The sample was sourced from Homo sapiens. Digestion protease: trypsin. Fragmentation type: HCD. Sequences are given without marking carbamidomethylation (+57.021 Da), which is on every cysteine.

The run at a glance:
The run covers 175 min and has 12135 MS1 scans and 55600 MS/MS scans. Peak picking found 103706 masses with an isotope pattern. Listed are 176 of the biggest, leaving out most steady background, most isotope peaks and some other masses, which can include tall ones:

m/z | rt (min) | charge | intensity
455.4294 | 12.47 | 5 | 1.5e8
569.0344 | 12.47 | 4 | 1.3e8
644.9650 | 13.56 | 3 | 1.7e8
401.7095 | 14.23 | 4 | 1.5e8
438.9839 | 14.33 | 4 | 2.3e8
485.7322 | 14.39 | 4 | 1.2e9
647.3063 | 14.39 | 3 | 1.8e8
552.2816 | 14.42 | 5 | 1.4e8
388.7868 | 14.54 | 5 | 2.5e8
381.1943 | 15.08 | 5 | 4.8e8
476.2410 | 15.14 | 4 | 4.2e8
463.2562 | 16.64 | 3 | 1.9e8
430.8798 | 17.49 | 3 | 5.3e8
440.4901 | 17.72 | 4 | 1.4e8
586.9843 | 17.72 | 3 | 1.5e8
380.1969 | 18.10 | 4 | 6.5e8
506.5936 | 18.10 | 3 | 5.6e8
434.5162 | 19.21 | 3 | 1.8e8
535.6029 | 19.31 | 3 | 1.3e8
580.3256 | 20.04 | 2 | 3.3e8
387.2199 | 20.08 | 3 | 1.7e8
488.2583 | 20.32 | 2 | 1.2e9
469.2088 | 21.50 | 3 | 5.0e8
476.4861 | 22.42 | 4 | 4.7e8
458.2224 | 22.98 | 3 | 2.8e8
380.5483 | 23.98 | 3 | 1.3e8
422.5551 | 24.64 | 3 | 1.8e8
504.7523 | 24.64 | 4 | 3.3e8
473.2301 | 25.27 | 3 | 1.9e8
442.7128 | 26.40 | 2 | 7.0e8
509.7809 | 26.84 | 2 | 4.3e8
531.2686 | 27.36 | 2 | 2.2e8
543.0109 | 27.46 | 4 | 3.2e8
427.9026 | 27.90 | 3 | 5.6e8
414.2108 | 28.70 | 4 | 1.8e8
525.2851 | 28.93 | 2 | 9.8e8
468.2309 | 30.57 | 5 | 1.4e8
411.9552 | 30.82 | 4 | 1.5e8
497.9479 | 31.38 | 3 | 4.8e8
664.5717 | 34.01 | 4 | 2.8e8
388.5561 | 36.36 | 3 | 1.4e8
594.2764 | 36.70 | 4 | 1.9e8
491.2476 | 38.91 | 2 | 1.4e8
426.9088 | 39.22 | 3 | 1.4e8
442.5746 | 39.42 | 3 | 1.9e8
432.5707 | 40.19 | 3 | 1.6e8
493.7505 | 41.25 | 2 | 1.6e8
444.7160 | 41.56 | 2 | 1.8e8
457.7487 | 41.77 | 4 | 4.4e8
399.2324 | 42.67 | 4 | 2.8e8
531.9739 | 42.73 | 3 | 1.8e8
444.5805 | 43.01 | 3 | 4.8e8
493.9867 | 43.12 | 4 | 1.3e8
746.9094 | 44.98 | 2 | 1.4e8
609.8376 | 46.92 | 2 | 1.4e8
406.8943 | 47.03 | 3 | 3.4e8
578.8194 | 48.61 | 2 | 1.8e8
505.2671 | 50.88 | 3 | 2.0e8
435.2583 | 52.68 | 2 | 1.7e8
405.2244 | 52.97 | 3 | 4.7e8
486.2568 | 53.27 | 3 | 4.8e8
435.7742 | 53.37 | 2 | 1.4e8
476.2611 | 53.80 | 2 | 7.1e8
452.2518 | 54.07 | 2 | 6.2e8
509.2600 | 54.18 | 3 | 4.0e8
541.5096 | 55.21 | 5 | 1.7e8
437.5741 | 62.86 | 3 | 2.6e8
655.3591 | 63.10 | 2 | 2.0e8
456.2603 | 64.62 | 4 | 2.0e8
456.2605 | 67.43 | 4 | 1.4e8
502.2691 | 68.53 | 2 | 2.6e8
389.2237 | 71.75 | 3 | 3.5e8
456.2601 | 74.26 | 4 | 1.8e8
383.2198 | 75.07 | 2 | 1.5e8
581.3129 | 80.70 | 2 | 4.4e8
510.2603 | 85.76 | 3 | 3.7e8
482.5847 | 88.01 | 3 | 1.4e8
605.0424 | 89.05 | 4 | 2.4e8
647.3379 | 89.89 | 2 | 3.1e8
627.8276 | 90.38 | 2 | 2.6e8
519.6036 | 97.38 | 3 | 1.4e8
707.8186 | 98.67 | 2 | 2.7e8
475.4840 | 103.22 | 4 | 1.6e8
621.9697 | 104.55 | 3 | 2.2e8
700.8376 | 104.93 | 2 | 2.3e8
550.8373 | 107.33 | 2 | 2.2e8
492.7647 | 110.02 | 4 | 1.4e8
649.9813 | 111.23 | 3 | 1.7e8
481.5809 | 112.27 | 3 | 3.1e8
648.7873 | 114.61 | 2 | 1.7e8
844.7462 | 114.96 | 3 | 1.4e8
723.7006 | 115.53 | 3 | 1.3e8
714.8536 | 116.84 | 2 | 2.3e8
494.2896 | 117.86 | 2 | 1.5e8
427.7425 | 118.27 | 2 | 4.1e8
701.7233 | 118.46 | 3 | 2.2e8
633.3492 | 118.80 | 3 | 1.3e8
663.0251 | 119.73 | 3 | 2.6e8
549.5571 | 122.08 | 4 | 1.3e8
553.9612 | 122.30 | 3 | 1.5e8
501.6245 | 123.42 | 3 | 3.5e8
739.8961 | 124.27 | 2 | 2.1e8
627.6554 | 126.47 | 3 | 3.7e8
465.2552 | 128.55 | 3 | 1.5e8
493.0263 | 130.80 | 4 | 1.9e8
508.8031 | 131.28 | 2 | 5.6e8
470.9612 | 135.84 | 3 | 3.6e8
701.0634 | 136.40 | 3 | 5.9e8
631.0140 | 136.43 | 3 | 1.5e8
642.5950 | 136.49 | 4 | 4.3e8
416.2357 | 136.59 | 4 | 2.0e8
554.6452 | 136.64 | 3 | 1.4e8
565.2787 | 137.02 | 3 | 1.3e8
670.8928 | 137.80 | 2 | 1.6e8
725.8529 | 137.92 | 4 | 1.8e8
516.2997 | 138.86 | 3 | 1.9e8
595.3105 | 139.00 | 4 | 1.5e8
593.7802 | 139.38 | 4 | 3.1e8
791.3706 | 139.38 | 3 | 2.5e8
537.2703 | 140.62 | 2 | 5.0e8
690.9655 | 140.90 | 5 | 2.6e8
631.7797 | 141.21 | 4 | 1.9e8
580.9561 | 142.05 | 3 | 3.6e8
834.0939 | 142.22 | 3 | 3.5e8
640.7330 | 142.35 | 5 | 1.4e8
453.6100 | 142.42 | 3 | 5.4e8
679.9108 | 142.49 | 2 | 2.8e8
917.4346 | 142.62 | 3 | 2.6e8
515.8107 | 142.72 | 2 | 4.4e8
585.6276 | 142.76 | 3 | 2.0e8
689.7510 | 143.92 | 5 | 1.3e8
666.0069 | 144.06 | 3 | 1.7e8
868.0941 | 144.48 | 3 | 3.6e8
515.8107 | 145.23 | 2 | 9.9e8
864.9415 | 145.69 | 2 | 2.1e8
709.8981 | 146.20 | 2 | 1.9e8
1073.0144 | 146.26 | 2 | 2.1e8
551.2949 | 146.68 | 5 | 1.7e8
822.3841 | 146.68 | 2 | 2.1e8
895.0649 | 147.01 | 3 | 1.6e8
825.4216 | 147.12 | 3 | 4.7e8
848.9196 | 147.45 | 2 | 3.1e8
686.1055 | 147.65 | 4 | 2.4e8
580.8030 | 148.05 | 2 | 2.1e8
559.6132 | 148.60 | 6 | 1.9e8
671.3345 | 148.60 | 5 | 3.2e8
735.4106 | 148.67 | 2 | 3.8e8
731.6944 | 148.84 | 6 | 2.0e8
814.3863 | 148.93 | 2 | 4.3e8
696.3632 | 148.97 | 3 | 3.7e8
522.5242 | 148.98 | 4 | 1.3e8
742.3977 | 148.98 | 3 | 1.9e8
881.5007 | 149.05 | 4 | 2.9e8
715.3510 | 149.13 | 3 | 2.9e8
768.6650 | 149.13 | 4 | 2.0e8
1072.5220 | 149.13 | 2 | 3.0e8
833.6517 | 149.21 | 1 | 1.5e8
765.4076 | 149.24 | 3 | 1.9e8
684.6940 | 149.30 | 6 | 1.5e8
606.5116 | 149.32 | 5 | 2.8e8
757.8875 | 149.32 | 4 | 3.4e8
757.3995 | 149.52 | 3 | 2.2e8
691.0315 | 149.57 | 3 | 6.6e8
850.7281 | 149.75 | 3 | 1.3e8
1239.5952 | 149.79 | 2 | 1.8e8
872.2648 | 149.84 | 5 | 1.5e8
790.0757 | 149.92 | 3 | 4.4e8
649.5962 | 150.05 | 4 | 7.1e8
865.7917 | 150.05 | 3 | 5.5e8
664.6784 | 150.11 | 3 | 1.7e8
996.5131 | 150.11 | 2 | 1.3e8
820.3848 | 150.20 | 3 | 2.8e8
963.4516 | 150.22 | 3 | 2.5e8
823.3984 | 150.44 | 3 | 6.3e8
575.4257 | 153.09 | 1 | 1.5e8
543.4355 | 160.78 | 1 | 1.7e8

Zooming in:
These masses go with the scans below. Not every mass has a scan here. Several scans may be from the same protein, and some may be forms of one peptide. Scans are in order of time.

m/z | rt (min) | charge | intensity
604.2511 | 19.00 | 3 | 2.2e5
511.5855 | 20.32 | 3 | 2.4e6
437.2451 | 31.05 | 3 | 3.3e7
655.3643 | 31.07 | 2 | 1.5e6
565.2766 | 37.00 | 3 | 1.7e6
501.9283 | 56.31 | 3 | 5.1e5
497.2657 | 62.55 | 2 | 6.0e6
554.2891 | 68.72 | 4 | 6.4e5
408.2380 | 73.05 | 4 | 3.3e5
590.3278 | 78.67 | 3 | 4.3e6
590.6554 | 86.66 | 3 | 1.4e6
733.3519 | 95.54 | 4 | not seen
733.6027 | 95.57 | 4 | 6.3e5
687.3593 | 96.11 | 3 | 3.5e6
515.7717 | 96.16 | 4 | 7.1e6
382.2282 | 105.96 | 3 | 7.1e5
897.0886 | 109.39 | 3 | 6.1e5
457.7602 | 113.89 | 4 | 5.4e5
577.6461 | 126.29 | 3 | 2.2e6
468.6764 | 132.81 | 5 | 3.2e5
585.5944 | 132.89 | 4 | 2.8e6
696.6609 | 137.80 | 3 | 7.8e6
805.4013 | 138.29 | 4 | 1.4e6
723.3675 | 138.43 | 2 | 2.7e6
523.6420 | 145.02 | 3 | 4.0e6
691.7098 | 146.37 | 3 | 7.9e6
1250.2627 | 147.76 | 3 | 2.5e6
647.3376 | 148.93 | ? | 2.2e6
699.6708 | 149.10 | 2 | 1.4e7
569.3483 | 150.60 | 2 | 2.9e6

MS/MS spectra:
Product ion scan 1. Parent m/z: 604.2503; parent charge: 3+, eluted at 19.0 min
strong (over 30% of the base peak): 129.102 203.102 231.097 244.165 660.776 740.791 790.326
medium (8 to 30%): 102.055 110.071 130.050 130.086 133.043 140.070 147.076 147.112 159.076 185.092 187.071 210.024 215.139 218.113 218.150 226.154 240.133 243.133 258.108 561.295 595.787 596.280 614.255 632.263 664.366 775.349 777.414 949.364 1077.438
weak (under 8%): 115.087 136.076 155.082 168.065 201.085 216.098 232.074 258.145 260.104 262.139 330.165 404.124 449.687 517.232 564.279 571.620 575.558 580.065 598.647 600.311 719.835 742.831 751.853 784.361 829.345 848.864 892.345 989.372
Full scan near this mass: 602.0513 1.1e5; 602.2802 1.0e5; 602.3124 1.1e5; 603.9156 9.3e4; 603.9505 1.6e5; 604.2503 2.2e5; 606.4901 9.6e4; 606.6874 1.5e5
Assigned peaks: y1 (147.112); y2 (244.165); y7 (892.345); y8 (949.364); y11 2+ (632.263); y12 2+ (660.776); y13 2+ (740.791); y14 2+ (790.326); b2 (231.097); b3 (330.165); y1-H2O (129.102); y1-NH3 (130.086); y2-H2O (226.154); a2 (203.102); GP internal (155.082); GE-CO internal (159.076); GE internal (187.071); CA internal (232.074); EK-H2O internal (240.133); EK internal (258.145); VC internal (260.104); CGGE internal (404.124); immonium E (102.055); immonium C(cam) (133.043)
Peptide call: TEVCGGEKGPCCACPK via the M+1 peak (99%)

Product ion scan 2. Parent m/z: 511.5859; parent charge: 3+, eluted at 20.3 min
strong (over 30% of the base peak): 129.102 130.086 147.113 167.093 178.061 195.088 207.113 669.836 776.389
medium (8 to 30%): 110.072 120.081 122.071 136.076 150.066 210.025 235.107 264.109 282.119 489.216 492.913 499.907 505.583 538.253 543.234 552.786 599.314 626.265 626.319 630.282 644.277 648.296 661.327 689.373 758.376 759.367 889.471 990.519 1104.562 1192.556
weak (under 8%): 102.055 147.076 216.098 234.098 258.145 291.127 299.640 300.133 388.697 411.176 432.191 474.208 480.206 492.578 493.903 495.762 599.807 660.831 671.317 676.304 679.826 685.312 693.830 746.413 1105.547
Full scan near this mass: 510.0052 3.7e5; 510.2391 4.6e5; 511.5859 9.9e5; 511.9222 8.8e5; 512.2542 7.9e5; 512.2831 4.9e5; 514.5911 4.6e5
Assigned peaks: y1 (147.113); y7 (776.389); y7 2+ (388.697); y8 (889.471); y9 (990.519); y9 2+ (495.762); y10 (1104.562); y10 2+ (552.786); y11 2+ (626.319); y12 2+ (669.836); y13 3+ (492.578); b2 (195.088); b3 (282.119); b5 (543.234); b6 (644.277); b13 2+ (693.830); y1-H2O (129.102); y1-NH3 (130.086); y2-H2O (258.145); y7-H2O (758.376); y7-NH3 (759.367); y12-H2O 2+ (660.831); y12-NH3 2+ (661.327); b3-H2O (264.109); b4-H2O (411.176); b6-H2O (626.265); b13-NH3 2+ (685.312); a2 (167.093); p-H2O 3+ (505.583); SF-CO internal (207.113); NT internal (216.098); SF internal (235.107); immonium E (102.055); immonium H (110.072); immonium F (120.081); y13 3+ M+1 (492.913)
Peptide call: GHSFNTISGREAEK (99%)

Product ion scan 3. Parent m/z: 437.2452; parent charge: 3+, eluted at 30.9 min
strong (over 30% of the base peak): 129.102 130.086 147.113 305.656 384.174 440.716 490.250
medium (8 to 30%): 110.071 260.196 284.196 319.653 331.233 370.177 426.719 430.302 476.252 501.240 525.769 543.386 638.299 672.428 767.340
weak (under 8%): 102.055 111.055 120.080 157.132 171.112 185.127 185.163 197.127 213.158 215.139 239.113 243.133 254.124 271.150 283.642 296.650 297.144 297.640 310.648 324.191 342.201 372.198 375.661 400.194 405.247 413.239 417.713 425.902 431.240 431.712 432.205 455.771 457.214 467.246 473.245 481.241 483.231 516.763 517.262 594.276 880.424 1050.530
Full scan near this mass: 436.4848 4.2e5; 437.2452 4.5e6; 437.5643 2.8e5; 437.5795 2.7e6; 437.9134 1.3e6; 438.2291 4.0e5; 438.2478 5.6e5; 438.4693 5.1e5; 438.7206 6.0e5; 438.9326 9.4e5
Assigned peaks: y1 (147.113); y2 (260.196); y3 (331.233); y4 (430.302); y5 (543.386); y6 (672.428); y7 2+ (405.247); y8 2+ (455.771); b2 (271.150); b3 (400.194); b4 (501.240); b5 (638.299); b5 2+ (319.653); b6 (767.340); b6 2+ (384.174); b7 (880.424); b7 2+ (440.716); b8 2+ (490.250); b9 (1050.530); b9 2+ (525.769); y1-H2O (129.102); y1-NH3 (130.086); b2-NH3 (254.124); b4-H2O (483.231); b5-H2O 2+ (310.648); b6-NH3 2+ (375.661); b7-H2O 2+ (431.712); b7-NH3 2+ (432.205); b8-H2O 2+ (481.241); b9-H2O 2+ (516.763); a3 (372.198); a4 (473.245); p-H2O 3+ (431.240); AL-CO internal (157.132); VA internal (171.112); AL internal (185.127); IV-CO internal (185.163); IV internal (213.158); EI-CO internal (215.139); TH internal (239.113); EI internal (243.133); IVA internal (284.196); EIV-H2O internal (324.191); EIV internal (342.201); EIVA internal (413.239); immonium E (102.055); immonium H (110.071)
Peptide call: NRETHEIVALK (99%)

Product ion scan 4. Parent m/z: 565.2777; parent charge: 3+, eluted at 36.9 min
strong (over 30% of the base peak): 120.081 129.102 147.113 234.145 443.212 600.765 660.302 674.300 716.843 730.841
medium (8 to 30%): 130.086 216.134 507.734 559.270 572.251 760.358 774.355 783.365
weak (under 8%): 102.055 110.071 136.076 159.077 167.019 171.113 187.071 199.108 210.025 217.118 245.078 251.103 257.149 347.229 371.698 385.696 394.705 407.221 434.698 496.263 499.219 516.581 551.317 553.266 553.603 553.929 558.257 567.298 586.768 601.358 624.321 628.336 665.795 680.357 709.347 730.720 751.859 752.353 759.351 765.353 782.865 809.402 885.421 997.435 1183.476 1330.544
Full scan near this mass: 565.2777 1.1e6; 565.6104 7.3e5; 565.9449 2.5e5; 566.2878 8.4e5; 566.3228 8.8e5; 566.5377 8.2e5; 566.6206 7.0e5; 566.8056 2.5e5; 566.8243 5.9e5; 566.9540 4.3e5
Assigned peaks: y1 (147.113); y2 (234.145); y3 (347.229); y5 (551.317); y6 (680.357); y7 (809.402); b4 2+ (257.149); b7 2+ (385.696); b8 (885.421); b8 2+ (443.212); b9 2+ (507.734); b10 2+ (572.251); b11 2+ (600.765); b12 2+ (674.300); b13 2+ (730.841); b14 2+ (774.355); y1-H2O (129.102); y1-NH3 (130.086); y2-H2O (216.134); y2-NH3 (217.118); b4-NH3 (496.263); b5-NH3 (567.298); b6-NH3 (624.321); b8-NH3 2+ (434.698); b9-NH3 (997.435); b9-NH3 2+ (499.219); b12-NH3 2+ (665.795); b14-H2O 2+ (765.353); p-H2O 3+ (559.270); GE-CO internal (159.077); GE internal (187.071); ED internal (245.078); immonium E (102.055); immonium F (120.081)
Peptide call: ARREAGEDEEGFLSK (99%)

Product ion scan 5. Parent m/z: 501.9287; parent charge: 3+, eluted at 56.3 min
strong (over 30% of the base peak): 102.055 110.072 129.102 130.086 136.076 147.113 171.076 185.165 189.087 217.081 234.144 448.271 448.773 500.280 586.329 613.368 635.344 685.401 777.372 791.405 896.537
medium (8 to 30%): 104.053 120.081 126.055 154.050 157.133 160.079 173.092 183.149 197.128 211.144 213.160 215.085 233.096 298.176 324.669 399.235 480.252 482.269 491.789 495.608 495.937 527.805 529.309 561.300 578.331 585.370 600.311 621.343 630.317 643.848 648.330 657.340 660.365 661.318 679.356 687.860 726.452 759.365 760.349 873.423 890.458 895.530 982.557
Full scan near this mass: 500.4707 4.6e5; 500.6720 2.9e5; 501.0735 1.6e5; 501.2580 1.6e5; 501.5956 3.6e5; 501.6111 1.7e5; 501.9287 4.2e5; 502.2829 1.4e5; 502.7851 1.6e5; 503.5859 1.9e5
Assigned peaks: y1 (147.113); y4 (529.309); y5 (586.329); y6 (685.401); y8 (895.530); y8 2+ (448.271); y9 (982.557); y9 2+ (491.789); b2 (217.081); y1-H2O (129.102); y1-NH3 (130.086); a2 (189.087); SPL internal (298.176); immonium E (102.055); immonium M (104.053); y8 2+ M+1 (448.773); y8 M+1 (896.537)
Peptide call: SEMTASPLVGPERK via the M+2 peak (99%)

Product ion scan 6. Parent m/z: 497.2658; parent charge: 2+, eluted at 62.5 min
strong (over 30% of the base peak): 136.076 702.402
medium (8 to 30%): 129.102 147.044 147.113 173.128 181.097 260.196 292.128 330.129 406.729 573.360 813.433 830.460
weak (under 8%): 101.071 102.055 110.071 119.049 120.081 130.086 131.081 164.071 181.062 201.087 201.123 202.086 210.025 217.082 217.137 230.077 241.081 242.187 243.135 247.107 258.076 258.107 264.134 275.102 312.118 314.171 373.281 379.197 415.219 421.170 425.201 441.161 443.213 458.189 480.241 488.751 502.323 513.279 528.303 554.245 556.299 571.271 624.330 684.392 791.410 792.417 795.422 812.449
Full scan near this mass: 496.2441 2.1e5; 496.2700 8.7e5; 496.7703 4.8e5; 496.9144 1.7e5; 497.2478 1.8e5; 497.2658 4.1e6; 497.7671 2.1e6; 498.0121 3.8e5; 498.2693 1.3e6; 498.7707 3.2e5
Assigned peaks: y1 (147.113); y2 (260.196); y3 (373.281); y4 (502.323); y5 (573.360); y6 (702.402); y7 (830.460); b2 (292.128); b3 (421.170); y1-H2O (129.102); y1-NH3 (130.086); y2-H2O (242.187); y6-H2O (684.392); y7-H2O (812.449); y7-NH3 (813.433); y7-H2O 2+ (406.729); b2-NH3 (275.102); a2 (264.134); p-NH3 2+ (488.751); EA internal (201.087); EL internal (243.135); QE internal (258.107); EAE-H2O internal (312.118); AEL internal (314.171); EAE internal (330.129); EAEL internal (443.213); QEAE internal (458.189); immonium Q (101.071); immonium E (102.055); immonium Y (136.076)
Peptide call: YQEAELLK (99%)

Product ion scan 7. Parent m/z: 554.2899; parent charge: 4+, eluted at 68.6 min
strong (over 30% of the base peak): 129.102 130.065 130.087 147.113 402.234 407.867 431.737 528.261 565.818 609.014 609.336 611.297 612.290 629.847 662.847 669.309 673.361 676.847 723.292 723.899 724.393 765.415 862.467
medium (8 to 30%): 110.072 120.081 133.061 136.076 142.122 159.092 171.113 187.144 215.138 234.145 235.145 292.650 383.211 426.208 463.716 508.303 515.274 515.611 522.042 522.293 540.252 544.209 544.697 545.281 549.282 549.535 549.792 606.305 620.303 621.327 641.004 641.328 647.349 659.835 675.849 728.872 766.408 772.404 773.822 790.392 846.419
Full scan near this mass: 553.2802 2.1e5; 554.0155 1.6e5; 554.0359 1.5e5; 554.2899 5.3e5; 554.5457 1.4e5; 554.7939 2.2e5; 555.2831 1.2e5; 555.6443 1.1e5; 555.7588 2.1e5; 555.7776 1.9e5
Assigned peaks: y1 (147.113); y7 (765.415); y7 2+ (383.211); y8 (862.467); y8 2+ (431.737); b6 (790.392); b9 2+ (528.261); b11 2+ (620.303); b12 2+ (676.847); y1-H2O (129.102); y1-NH3 (130.087); b11-H2O 2+ (611.297); p-H2O 4+ (549.792); immonium H (110.072); immonium F (120.081); immonium Y (136.076)
Peptide call: QRRFSDHAGPSIPPAVSYTK (90%)

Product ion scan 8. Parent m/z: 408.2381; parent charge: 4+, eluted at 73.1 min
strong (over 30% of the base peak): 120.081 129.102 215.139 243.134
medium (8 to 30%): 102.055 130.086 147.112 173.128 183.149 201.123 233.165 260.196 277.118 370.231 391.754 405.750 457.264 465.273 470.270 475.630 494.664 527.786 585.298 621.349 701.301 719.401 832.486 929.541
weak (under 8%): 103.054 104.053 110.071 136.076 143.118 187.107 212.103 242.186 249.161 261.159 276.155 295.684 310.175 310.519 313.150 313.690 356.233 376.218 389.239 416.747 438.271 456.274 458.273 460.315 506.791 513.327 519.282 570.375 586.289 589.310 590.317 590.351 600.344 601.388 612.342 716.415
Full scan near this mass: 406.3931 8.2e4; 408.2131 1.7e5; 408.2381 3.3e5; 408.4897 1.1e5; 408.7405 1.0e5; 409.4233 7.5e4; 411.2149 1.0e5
Assigned peaks: y1 (147.112); y5 2+ (295.684); y6 (719.401); y7 (832.486); y7 2+ (416.747); y8 (929.541); y8 2+ (465.273); y8 3+ (310.519); y11 2+ (621.349); y12 3+ (457.264); b2 (261.159); b5 (600.344); b8 2+ (456.274); y1-H2O (129.102); y1-NH3 (130.086); y9-H2O 2+ (506.791); y11-H2O 2+ (612.342); a2 (233.165); PNT internal (313.150); immonium E (102.055); immonium F (120.081)
Peptide call: FLKPNTPLESRISK (99%)

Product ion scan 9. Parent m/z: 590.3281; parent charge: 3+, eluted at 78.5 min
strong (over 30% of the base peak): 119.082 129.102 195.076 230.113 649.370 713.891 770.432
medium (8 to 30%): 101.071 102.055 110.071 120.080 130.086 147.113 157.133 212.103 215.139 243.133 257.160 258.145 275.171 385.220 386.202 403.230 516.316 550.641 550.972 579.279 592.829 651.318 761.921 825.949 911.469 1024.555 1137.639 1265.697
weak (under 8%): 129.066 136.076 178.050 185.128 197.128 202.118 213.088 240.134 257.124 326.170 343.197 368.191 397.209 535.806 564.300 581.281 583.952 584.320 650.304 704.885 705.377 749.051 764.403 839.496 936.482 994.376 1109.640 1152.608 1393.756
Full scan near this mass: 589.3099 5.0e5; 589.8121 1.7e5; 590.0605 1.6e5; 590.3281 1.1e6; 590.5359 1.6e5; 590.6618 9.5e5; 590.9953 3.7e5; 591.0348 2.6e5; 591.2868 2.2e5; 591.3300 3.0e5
Assigned peaks: y1 (147.113); y2 (275.171); y3 (403.230); y3 2+ (202.118); y4 (516.316); y9 2+ (535.806); y10 2+ (592.829); y11 2+ (649.370); y12 2+ (713.891); y13 2+ (770.432); b2 (230.113); b3 (343.197); y1-H2O (129.102); y1-NH3 (130.086); y2-H2O (257.160); y2-NH3 (258.145); y3-H2O (385.220); y3-NH3 (386.202); y12-H2O 2+ (704.885); y12-NH3 2+ (705.377); y13-NH3 2+ (761.921); y14-NH3 2+ (825.949); b2-H2O (212.103); b2-NH3 (213.088); b3-NH3 (326.170); p-H2O 3+ (584.320); LE-CO internal (215.139); LE internal (243.133); QQ internal (257.124); immonium Q (101.071); immonium E (102.055)
Peptide call: TQLEINGRNNLIQQK (99%)

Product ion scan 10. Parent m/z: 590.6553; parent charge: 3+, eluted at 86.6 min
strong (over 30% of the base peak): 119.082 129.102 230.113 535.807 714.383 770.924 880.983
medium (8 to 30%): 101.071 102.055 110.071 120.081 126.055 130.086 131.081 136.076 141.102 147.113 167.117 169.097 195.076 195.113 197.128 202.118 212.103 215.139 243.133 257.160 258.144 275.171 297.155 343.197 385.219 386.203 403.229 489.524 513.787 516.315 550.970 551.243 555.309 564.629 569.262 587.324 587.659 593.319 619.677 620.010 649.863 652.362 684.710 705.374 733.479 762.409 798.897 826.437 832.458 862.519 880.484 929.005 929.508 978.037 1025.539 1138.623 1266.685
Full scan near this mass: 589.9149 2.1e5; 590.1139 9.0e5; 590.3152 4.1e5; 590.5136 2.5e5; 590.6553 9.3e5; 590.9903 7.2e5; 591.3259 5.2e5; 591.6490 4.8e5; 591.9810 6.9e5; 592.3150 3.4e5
Against scan 9, this peptide measures about 0.98 Da heavier. Recurring here: that scan's b2, b3, y1, y2, y3, y3 2+, y4 and y9 2+. Shifted by that mass, divided by the ion's charge: scan 9's y10 2+ to 593.319, y11 2+ to 649.863, y12 2+ to 714.383, y13 2+ to 770.924.
Assigned peaks: y1 (147.113); y2 (275.171); y3 (403.229); y3 2+ (202.118); y4 (516.315); y9 2+ (535.807); y10 2+ (593.319); y11 2+ (649.863); y12 2+ (714.383); y13 2+ (770.924); b2 (230.113); b3 (343.197); y1-H2O (129.102); y1-NH3 (130.086); y2-H2O (257.160); y2-NH3 (258.144); y3-H2O (385.219); y3-NH3 (386.203); y12-H2O 2+ (705.374); y13-NH3 2+ (762.409); y14-NH3 2+ (826.437); b2-H2O (212.103); immonium Q (101.071); immonium E (102.055)
Peptide call: TQLEIN(+0.98)GRNNLIQQK (95%)

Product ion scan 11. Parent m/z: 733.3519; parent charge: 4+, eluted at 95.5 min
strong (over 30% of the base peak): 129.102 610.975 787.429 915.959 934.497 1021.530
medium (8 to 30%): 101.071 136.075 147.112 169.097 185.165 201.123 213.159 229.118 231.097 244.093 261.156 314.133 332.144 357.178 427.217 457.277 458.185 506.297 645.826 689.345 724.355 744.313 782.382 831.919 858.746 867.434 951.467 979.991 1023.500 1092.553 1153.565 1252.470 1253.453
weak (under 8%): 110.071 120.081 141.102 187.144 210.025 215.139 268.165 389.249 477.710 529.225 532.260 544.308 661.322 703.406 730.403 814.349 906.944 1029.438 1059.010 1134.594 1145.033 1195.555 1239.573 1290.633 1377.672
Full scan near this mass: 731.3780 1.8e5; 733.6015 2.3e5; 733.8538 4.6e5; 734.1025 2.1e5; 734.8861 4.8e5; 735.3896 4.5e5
Assigned peaks: y1 (147.112); y2 (261.156); y3 (389.249); y7 (703.406); y11 (1153.565); y12 (1290.633); y12 2+ (645.826); y13 (1377.672); y13 2+ (689.345); y14 2+ (782.382); y15 2+ (831.919); y16 2+ (867.434); y17 2+ (915.959); y17 3+ (610.975); y18 2+ (951.467); y19 2+ (979.991); y20 2+ (1023.500); y21 2+ (1059.010); y23 2+ (1145.033); y24 2+ (1195.555); y26 3+ (858.746); b2 (229.118); b3 (357.178); b8 (814.349); b11 (1029.438); y1-H2O (129.102); y17-H2O 2+ (906.944); a2 (201.123); AP-CO internal (141.102); AP internal (169.097); TE internal (231.097); DQ internal (244.093); PAV internal (268.165); PSTGD internal (458.185); PSTGDA internal (529.225); immonium Q (101.071); immonium H (110.071); immonium Y (136.075)
Peptide call: IDQPSTGDASGAPAVWSHGYTEASGVKNK (99%)

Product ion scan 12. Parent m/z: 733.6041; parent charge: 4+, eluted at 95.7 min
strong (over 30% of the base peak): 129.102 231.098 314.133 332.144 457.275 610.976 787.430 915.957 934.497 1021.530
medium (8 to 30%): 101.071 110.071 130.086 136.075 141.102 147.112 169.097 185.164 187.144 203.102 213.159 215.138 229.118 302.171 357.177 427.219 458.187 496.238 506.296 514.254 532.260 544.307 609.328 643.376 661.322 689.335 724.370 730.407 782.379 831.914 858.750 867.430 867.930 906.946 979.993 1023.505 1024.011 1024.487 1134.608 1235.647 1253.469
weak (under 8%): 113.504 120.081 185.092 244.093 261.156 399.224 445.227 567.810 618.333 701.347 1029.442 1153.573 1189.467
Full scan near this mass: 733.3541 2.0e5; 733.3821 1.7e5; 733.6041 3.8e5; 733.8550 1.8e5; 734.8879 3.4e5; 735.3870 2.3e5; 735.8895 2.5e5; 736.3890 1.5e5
Assigned peaks: y1 (147.112); y2 (261.156); y11 (1153.573); y13 2+ (689.335); y14 2+ (782.379); y15 2+ (831.914); y16 2+ (867.430); y17 2+ (915.957); y17 3+ (610.976); y19 2+ (979.993); y20 2+ (1023.505); y26 3+ (858.750); b2 (229.118); b3 (357.177); b11 (1029.442); y1-H2O (129.102); y1-NH3 (130.086); y17-H2O 2+ (906.946); GDA internal (244.093); PSTGD internal (458.187); immonium Q (101.071); immonium H (110.071); immonium Y (136.075); y16 2+ M+1 (867.930); y20 2+ M+1 (1024.011)
Peptide call: IDQPSTGDASGAPAVWSHGYTEASGVKNK via the M+1 peak (90%)

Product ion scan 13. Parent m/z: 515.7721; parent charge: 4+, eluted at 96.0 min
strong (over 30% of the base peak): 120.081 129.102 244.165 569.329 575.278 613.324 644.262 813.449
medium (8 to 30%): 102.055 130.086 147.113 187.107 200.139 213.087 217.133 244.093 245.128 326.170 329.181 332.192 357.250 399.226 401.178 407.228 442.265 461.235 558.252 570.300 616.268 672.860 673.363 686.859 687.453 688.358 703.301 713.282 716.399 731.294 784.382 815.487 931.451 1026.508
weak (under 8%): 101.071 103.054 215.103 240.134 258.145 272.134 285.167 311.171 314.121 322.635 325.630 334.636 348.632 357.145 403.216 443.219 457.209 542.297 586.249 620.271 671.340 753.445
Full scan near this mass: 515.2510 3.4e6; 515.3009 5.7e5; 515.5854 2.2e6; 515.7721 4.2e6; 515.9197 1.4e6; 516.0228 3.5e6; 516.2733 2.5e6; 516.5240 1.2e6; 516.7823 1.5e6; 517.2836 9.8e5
Assigned peaks: y1 (147.113); y3 (332.192); y4 (461.235); y5 (575.278); y6 (688.358); b2 (200.139); b3 (329.181); b4 (442.265); b7 (753.445); b11 2+ (613.324); b12 2+ (686.859); y1-H2O (129.102); y1-NH3 (130.086); y2-NH3 (258.145); y5-NH3 (558.252); y6-NH3 (671.340); b3-H2O (311.171); immonium Q (101.071); immonium E (102.055); immonium F (120.081)
Peptide call: AKELPTLKDNDFINEGQK (99%)
Likely interfering peptide: RDENESPFPDIPK [z=3] - y2 (244.165); b2 (272.134); y3 (357.250); b3 (401.178); y5 (569.329); b5 (644.262); y6 (716.399); b6 (731.294); y7 (813.449)

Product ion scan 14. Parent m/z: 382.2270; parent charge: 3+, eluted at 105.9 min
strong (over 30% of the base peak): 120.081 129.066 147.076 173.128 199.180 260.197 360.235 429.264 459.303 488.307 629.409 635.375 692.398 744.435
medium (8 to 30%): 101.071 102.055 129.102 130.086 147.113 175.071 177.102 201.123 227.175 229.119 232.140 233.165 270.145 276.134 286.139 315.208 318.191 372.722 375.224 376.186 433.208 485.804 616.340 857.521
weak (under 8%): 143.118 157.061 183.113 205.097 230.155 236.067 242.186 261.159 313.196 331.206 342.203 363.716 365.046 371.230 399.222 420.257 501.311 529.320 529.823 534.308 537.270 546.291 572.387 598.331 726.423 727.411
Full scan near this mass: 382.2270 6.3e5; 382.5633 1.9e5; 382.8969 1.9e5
Assigned peaks: y1 (147.113); y3 (360.235); y4 (459.303); y4 2+ (230.155); y5 (572.387); y6 (629.409); y6 2+ (315.208); y7 (744.435); y7 2+ (372.722); y8 (857.521); y8 2+ (429.264); y9 2+ (485.804); y10 2+ (529.320); b2 (175.071); y1-H2O (129.102); y1-NH3 (130.086); y7-NH3 (727.411); b2-H2O (157.061); b3-H2O (270.145); a2 (147.076); IN(+0.98)G internal (286.139); VGR internal (313.196); LIN(+0.98) internal (342.203); LIN(+0.98)G internal (399.222)
Peptide call: SSLIN(+0.98)GLVGRK (99%)

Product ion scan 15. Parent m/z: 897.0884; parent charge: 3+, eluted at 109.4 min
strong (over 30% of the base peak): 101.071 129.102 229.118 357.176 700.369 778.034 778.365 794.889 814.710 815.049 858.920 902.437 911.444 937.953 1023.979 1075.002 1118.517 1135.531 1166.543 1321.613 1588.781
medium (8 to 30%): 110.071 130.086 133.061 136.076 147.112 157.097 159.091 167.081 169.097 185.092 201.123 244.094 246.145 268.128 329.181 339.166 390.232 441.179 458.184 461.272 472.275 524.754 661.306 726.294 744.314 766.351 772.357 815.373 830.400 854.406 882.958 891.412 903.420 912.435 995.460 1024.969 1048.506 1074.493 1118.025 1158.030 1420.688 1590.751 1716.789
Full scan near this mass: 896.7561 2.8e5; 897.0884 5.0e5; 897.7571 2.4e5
Assigned peaks: y1 (147.112); y4 (390.232); y5 (461.272); y9 (911.444); y10 (1048.506); y10 2+ (524.754); y11 (1135.531); y12 (1321.613); y12 2+ (661.306); y13 (1420.688); y15 (1588.781); y15 2+ (794.889); y16 2+ (830.400); y17 2+ (858.920); y18 2+ (902.437); y19 2+ (937.953); y20 2+ (995.460); y21 2+ (1023.979); y22 2+ (1074.493); y23 2+ (1118.025); y24 2+ (1166.543); y24 3+ (778.034); b2 (229.118); b3 (357.176); y1-H2O (129.102); y1-NH3 (130.086); y11-NH3 (1118.517); y24-NH3 2+ (1158.030); b3-H2O (339.166); a2 (201.123); a3 (329.181); GV internal (157.097); PS-H2O internal (167.081); AP internal (169.097); PS internal (185.092); DQ internal (244.094); PSTGD internal (458.184); immonium Q (101.071); immonium H (110.071); immonium Y (136.076); immonium W (159.091); y24 3+ M+1 (778.365); y22 2+ M+1 (1075.002)
Peptide call: IDQPSTGDASGAPAVWSHGYTEASGVK via the M+1 peak (99%)

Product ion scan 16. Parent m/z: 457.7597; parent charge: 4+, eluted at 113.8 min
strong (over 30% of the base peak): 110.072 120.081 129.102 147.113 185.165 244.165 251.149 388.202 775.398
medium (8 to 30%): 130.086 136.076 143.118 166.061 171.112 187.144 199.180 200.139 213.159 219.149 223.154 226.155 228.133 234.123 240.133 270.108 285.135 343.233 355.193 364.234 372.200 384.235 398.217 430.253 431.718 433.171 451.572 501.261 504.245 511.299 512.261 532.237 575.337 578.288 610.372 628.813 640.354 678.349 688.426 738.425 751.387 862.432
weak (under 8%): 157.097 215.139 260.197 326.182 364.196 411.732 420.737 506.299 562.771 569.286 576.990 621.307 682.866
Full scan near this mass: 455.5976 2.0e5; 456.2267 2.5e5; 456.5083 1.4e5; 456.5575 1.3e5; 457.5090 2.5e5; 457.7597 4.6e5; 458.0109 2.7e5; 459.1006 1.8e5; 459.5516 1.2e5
Assigned peaks: y1 (147.113); y2 (244.165); y3 (343.233); y4 (506.299); y6 (678.349); y7 (775.398); y7 2+ (388.202); y8 (862.432); y8 2+ (431.718); y12 2+ (682.866); y13 2+ (751.387); y13 3+ (501.261); b2 (213.159); b5 (610.372); b10 2+ (575.337); y1-H2O (129.102); y1-NH3 (130.086); y2-H2O (226.155); a2 (185.165); VQ-CO internal (200.139); LH-CO internal (223.154); VQ internal (228.133); LH internal (251.149); PGD internal (270.108); HF internal (285.135); LLH internal (364.234); LHF internal (398.217); PGDY internal (433.171); LLHF internal (511.299); HFVQ internal (512.261); PGDYV internal (532.237); immonium H (110.072); immonium F (120.081); immonium Y (136.076)
Peptide call: VLLHFVQKSPGDYVPK via the M+1 peak (99%)

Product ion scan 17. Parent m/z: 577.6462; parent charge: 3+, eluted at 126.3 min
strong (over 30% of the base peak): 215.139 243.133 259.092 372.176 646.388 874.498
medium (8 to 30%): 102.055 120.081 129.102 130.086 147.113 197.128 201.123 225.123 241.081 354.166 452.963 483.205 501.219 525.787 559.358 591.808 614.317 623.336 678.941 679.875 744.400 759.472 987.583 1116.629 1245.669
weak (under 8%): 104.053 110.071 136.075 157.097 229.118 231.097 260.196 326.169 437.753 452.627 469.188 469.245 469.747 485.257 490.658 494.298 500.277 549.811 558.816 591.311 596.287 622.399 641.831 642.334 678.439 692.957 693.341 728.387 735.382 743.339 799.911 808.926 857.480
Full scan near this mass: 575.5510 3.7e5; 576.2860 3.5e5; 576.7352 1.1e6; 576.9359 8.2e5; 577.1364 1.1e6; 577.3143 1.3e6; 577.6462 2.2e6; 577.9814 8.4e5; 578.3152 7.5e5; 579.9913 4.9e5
Assigned peaks: y1 (147.113); y2 (260.196); y5 (559.358); y6 (646.388); y7 (759.472); y8 (874.498); y8 2+ (437.753); y9 (987.583); y9 2+ (494.298); y10 (1116.629); y10 2+ (558.816); y11 (1245.669); y11 2+ (623.336); y12 2+ (679.875); y13 2+ (744.400); y14 2+ (808.926); b2 (243.133); b3 (372.176); b4 (485.257); b6 (743.339); y1-H2O (129.102); y1-NH3 (130.086); y8-NH3 (857.480); y10-H2O 2+ (549.811); y14-H2O 2+ (799.911); b2-H2O (225.123); b3-H2O (354.166); b5-H2O (596.287); a2 (215.139); LS internal (201.123); ID internal (229.118); EE-CO internal (231.097); EE-H2O internal (241.081); EE internal (259.092); EELE internal (501.219); immonium E (102.055)
Peptide call: LEELEEIDLSGNKLK via the M+1 peak (99%)

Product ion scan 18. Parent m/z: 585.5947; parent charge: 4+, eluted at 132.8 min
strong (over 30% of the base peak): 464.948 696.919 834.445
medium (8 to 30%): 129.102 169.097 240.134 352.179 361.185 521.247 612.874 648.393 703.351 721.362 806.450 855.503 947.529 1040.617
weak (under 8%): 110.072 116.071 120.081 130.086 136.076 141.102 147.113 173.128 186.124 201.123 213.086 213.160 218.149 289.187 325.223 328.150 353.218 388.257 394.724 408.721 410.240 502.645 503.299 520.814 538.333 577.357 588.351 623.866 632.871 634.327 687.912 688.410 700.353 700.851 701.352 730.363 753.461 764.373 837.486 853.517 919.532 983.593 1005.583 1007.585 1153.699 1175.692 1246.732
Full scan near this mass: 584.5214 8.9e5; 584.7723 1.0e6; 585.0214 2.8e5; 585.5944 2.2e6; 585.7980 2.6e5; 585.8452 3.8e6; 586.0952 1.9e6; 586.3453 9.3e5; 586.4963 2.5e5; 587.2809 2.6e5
Assigned peaks: y1 (147.113); y2 (218.149); y3 (289.187); y4 (388.257); y8 (855.503); y9 (983.593); y10 (1040.617); y10 2+ (520.814); y11 (1153.699); y11 2+ (577.357); y12 2+ (612.874); y13 2+ (648.393); y14 2+ (696.919); y14 3+ (464.948); y15 2+ (753.461); y15 3+ (502.645); y17 2+ (853.517); b4 (521.247); b5 (634.327); b6 (721.362); b6 2+ (361.185); b7 (834.445); b8 (947.529); y1-H2O (129.102); y1-NH3 (130.086); y2-NH3 (201.123); y8-H2O (837.486); y14-H2O 2+ (687.912); y14-NH3 2+ (688.410); b6-H2O (703.351); b6-H2O 2+ (352.179); b7-H2O 2+ (408.721); a7 (806.450); a8 (919.532); PA-CO internal (141.102); PA internal (169.097); GK internal (186.124); PAA internal (240.134); KPV internal (325.223); LPAA internal (353.218); PAALG internal (410.240); PAALGK internal (538.333); immonium Y (136.076)
Peptide call: RYNSLSILPAALGKPVRDVAAK (99%)

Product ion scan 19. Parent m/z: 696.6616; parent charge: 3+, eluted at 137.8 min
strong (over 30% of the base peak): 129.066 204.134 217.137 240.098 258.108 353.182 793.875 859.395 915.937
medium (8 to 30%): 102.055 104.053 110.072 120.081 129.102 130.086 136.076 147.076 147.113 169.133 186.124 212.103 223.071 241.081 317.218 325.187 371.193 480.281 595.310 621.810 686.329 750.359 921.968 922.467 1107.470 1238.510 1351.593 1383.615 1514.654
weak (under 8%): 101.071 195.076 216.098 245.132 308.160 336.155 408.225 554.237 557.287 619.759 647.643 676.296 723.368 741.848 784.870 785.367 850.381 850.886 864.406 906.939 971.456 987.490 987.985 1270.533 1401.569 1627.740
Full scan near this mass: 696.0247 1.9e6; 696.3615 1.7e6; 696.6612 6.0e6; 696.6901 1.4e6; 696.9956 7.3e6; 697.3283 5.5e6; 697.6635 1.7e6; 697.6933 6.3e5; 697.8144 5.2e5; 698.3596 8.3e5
Assigned peaks: y1 (147.113); y2 (204.134); y3 (317.218); y4 (480.281); y5 (595.310); y6 (723.368); y9 2+ (557.287); y10 2+ (621.810); y11 2+ (686.329); y12 2+ (750.359); y13 2+ (793.875); y14 2+ (859.395); y15 2+ (915.937); b2 (258.108); b3 (371.193); y1-H2O (129.102); y1-NH3 (130.086); y2-H2O (186.124); y12-NH3 2+ (741.848); y13-H2O 2+ (784.870); y13-NH3 2+ (785.367); y14-NH3 2+ (850.886); y15-H2O 2+ (906.939); y16-NH3 2+ (971.456); b2-H2O (240.098); b2-NH3 (241.081); b3-H2O (353.182); a1 (102.055); SQ internal (216.098); LM-CO internal (217.137); LM internal (245.132); immonium Q (101.071); immonium M (104.053); immonium F (120.081); immonium Y (136.076)
Peptide call: EQLMSQEERSFQDYLGK (99%)

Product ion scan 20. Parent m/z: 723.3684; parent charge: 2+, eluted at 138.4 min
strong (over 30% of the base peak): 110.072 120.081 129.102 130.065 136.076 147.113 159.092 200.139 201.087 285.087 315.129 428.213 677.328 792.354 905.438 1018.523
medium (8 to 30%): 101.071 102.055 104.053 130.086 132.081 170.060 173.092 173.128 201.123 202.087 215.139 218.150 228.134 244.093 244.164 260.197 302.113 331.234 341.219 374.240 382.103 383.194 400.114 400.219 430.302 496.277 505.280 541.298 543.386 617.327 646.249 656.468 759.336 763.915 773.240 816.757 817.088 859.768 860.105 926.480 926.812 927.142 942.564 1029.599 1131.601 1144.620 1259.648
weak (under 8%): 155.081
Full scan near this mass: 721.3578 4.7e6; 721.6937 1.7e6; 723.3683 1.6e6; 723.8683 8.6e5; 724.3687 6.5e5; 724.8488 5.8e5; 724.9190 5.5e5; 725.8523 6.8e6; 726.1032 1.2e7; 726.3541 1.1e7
Assigned peaks: y1 (147.113); y2 (260.197); y3 (374.240); y4 (505.280); y6 (677.328); y7 (792.354); y8 (905.438); y9 (1018.523); y10 (1131.601); b2 (201.087); b3 (315.129); b4 (428.213); b5 (541.298); y1-H2O (129.102); y1-NH3 (130.086); a2 (173.092); a4 (400.219); NLL internal (341.219); immonium E (102.055); immonium M (104.053)
Peptide call: AENLLLDGDMNIK (99%)

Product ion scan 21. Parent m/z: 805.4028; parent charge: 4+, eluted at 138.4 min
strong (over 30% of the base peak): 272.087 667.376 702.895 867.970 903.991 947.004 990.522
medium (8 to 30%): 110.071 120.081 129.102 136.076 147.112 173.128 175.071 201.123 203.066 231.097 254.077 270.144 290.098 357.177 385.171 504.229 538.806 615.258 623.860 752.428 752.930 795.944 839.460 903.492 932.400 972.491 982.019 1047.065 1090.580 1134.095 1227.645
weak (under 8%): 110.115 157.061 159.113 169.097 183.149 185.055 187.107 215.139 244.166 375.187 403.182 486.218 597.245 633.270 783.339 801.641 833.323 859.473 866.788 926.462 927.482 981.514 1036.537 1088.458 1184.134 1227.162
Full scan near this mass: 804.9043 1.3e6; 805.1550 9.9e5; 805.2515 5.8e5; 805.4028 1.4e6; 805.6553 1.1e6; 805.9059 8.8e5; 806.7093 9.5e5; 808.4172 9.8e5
Assigned peaks: y1 (147.112); y9 2+ (538.806); y11 2+ (623.860); y12 2+ (667.376); y13 2+ (702.895); y14 2+ (752.428); y15 2+ (795.944); y16 2+ (839.460); y17 2+ (867.970); y18 2+ (903.492); y19 2+ (947.004); y20 2+ (990.522); y21 2+ (1047.065); y22 2+ (1090.580); y23 2+ (1134.095); b2 (203.066); b3 (290.098); b4 (403.182); b5 (504.229); b6 (633.270); y1-H2O (129.102); y20-H2O 2+ (981.514); b2-H2O (185.055); b3-H2O (272.087); b4-H2O (385.171); b5-H2O (486.218); b6-H2O (615.258); b9-H2O (932.400); a2 (175.071); a4 (375.187); SV-CO internal (159.113); SV-H2O internal (169.097); SL-CO internal (173.128); SV internal (187.107); SL internal (201.123); LT internal (215.139); TE internal (231.097); immonium H (110.071); y14 2+ M+1 (752.930); y18 2+ M+1 (903.991); y20-H2O 2+ M+1 (982.019)
Peptide call: DSSLTEMSVSSISSAGSSVASAVPSARPRHQK via the M+2 peak (99%)

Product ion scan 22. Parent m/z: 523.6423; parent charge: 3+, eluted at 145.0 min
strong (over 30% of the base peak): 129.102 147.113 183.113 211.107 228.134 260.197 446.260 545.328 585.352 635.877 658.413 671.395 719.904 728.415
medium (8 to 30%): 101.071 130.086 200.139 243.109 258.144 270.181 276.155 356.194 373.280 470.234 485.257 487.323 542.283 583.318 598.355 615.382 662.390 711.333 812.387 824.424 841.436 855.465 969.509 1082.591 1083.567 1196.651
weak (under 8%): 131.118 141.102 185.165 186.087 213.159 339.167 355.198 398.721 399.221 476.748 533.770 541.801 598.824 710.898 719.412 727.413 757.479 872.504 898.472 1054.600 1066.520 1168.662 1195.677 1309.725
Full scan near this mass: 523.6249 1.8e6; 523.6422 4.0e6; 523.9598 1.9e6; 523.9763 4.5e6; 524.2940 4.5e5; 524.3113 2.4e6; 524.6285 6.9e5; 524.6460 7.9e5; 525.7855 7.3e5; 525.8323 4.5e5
Assigned peaks: y1 (147.113); y2 (260.197); y3 (373.280); y4 (487.323); y5 (615.382); y10 2+ (585.352); y11 2+ (635.877); y12 2+ (671.395); y13 2+ (728.415); b2 (228.134); b10 (1082.591); b10 2+ (541.801); b11 2+ (598.824); b12 (1309.725); y1-H2O (129.102); y1-NH3 (130.086); y5-NH3 (598.355); y12-H2O 2+ (662.390); y13-H2O 2+ (719.412); y13-NH3 2+ (719.904); b2-NH3 (211.107); b8-NH3 (824.424); a2 (200.139); a10 (1054.600); NA internal (186.087); QN internal (243.109); immonium Q (101.071)
Peptide call: LNATGRDLLQNLLK (99%)
Likely interfering peptide: LNQNLNDVLVGLEK [z=3] - y2 (276.155); b3 (356.194); y4 (446.260); b4 (470.234); y5 (545.328); b5 (583.318); y6 (658.413); y7 (757.479); b7 (812.387); y8 (872.504)

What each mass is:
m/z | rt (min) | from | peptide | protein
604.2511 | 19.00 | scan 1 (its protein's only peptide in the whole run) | TEVCGGEKGPCCACPK via the M+1 peak | IGF1R (rests on one peptide)
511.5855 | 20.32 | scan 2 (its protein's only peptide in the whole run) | GHSFNTISGREAEK | PCDH8 (rests on one peptide)
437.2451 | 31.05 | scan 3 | NRETHEIVALK | CDK5
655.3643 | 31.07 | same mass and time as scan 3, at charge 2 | NRETHEIVALK | CDK5
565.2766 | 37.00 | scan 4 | ARREAGEDEEGFLSK | DNAJA3
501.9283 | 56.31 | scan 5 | SEMTASPLVGPERK via the M+2 peak | MARK1
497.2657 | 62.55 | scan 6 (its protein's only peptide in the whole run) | YQEAELLK | STMN4 (rests on one peptide)
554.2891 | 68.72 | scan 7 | QRRFSDHAGPSIPPAVSYTK | MARK1
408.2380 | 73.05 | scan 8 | FLKPNTPLESRISK | ELMOD1
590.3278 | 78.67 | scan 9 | TQLEINGRNNLIQQK | MBNL1 (or a close relative)
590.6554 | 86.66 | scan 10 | TQLEIN(+0.98)GRNNLIQQK | MBNL1 (or a close relative)
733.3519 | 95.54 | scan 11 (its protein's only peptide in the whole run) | IDQPSTGDASGAPAVWSHGYTEASGVKNK | PHLPP1 (rests on one peptide)
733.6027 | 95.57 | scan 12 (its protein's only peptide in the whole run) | IDQPSTGDASGAPAVWSHGYTEASGVKNK via the M+1 peak | PHLPP1 (rests on one peptide)
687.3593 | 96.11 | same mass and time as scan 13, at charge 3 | AKELPTLKDNDFINEGQK | PIP4K2A
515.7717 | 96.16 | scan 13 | AKELPTLKDNDFINEGQK | PIP4K2A
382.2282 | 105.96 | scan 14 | SSLIN(+0.98)GLVGRK | GNL1
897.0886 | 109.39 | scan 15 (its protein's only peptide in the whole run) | IDQPSTGDASGAPAVWSHGYTEASGVK via the M+1 peak | PHLPP1 (rests on one peptide)
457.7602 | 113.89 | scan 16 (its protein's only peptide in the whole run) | VLLHFVQKSPGDYVPK via the M+1 peak | PRXL2B (rests on one peptide)
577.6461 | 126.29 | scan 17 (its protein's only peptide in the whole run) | LEELEEIDLSGNKLK via the M+1 peak | PHLPP1 (rests on one peptide)
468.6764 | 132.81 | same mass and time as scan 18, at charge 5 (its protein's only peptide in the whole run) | RYNSLSILPAALGKPVRDVAAK | PRXL2B (rests on one peptide)
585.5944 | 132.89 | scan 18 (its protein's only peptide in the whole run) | RYNSLSILPAALGKPVRDVAAK | PRXL2B (rests on one peptide)
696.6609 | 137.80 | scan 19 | EQLMSQEERSFQDYLGK | GNL1
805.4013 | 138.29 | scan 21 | DSSLTEMSVSSISSAGSSVASAVPSARPRHQK via the M+2 peak | MARK1
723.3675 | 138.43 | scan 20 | AENLLLDGDMNIK | MARK1
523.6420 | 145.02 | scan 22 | LNATGRDLLQNLLK | CDK5
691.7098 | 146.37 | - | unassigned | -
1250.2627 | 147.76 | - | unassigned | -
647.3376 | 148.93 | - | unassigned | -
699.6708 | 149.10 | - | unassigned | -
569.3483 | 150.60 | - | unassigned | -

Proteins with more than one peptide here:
- Scans 3 and 22: 2 peptides of Cyclin-dependent kinase 5 (CDK5, Q00535). These scans cover residues 23-33 and 255-268 of its 292 residues.
- Scans 5, 7, 20 and 21: 4 peptides of Serine/threonine-protein kinase MARK1 (MARK1, Q9P0L2). These scans cover residues 185-197, 419-438, 470-483 and 522-553 of its 795 residues.
- Scans 11, 12, 15 and 17: 3 peptides of PH domain leucine-rich repeat-containing protein phosphatase 1 (PHLPP1, O60346). These scans cover residues 1059-1073 and 1159-1187 of its 1717 residues.
- Scans 14 and 19: 2 peptides of Guanine nucleotide-binding protein-like 1 (GNL1, P36915). These scans cover residues 142-158 and 374-384 of its 607 residues.
- Scans 16 and 18: 2 peptides of Prostamide/prostaglandin F synthase (PRXL2B, Q8TBF2). These scans cover residues 107-128 and 158-173 of its 198 residues.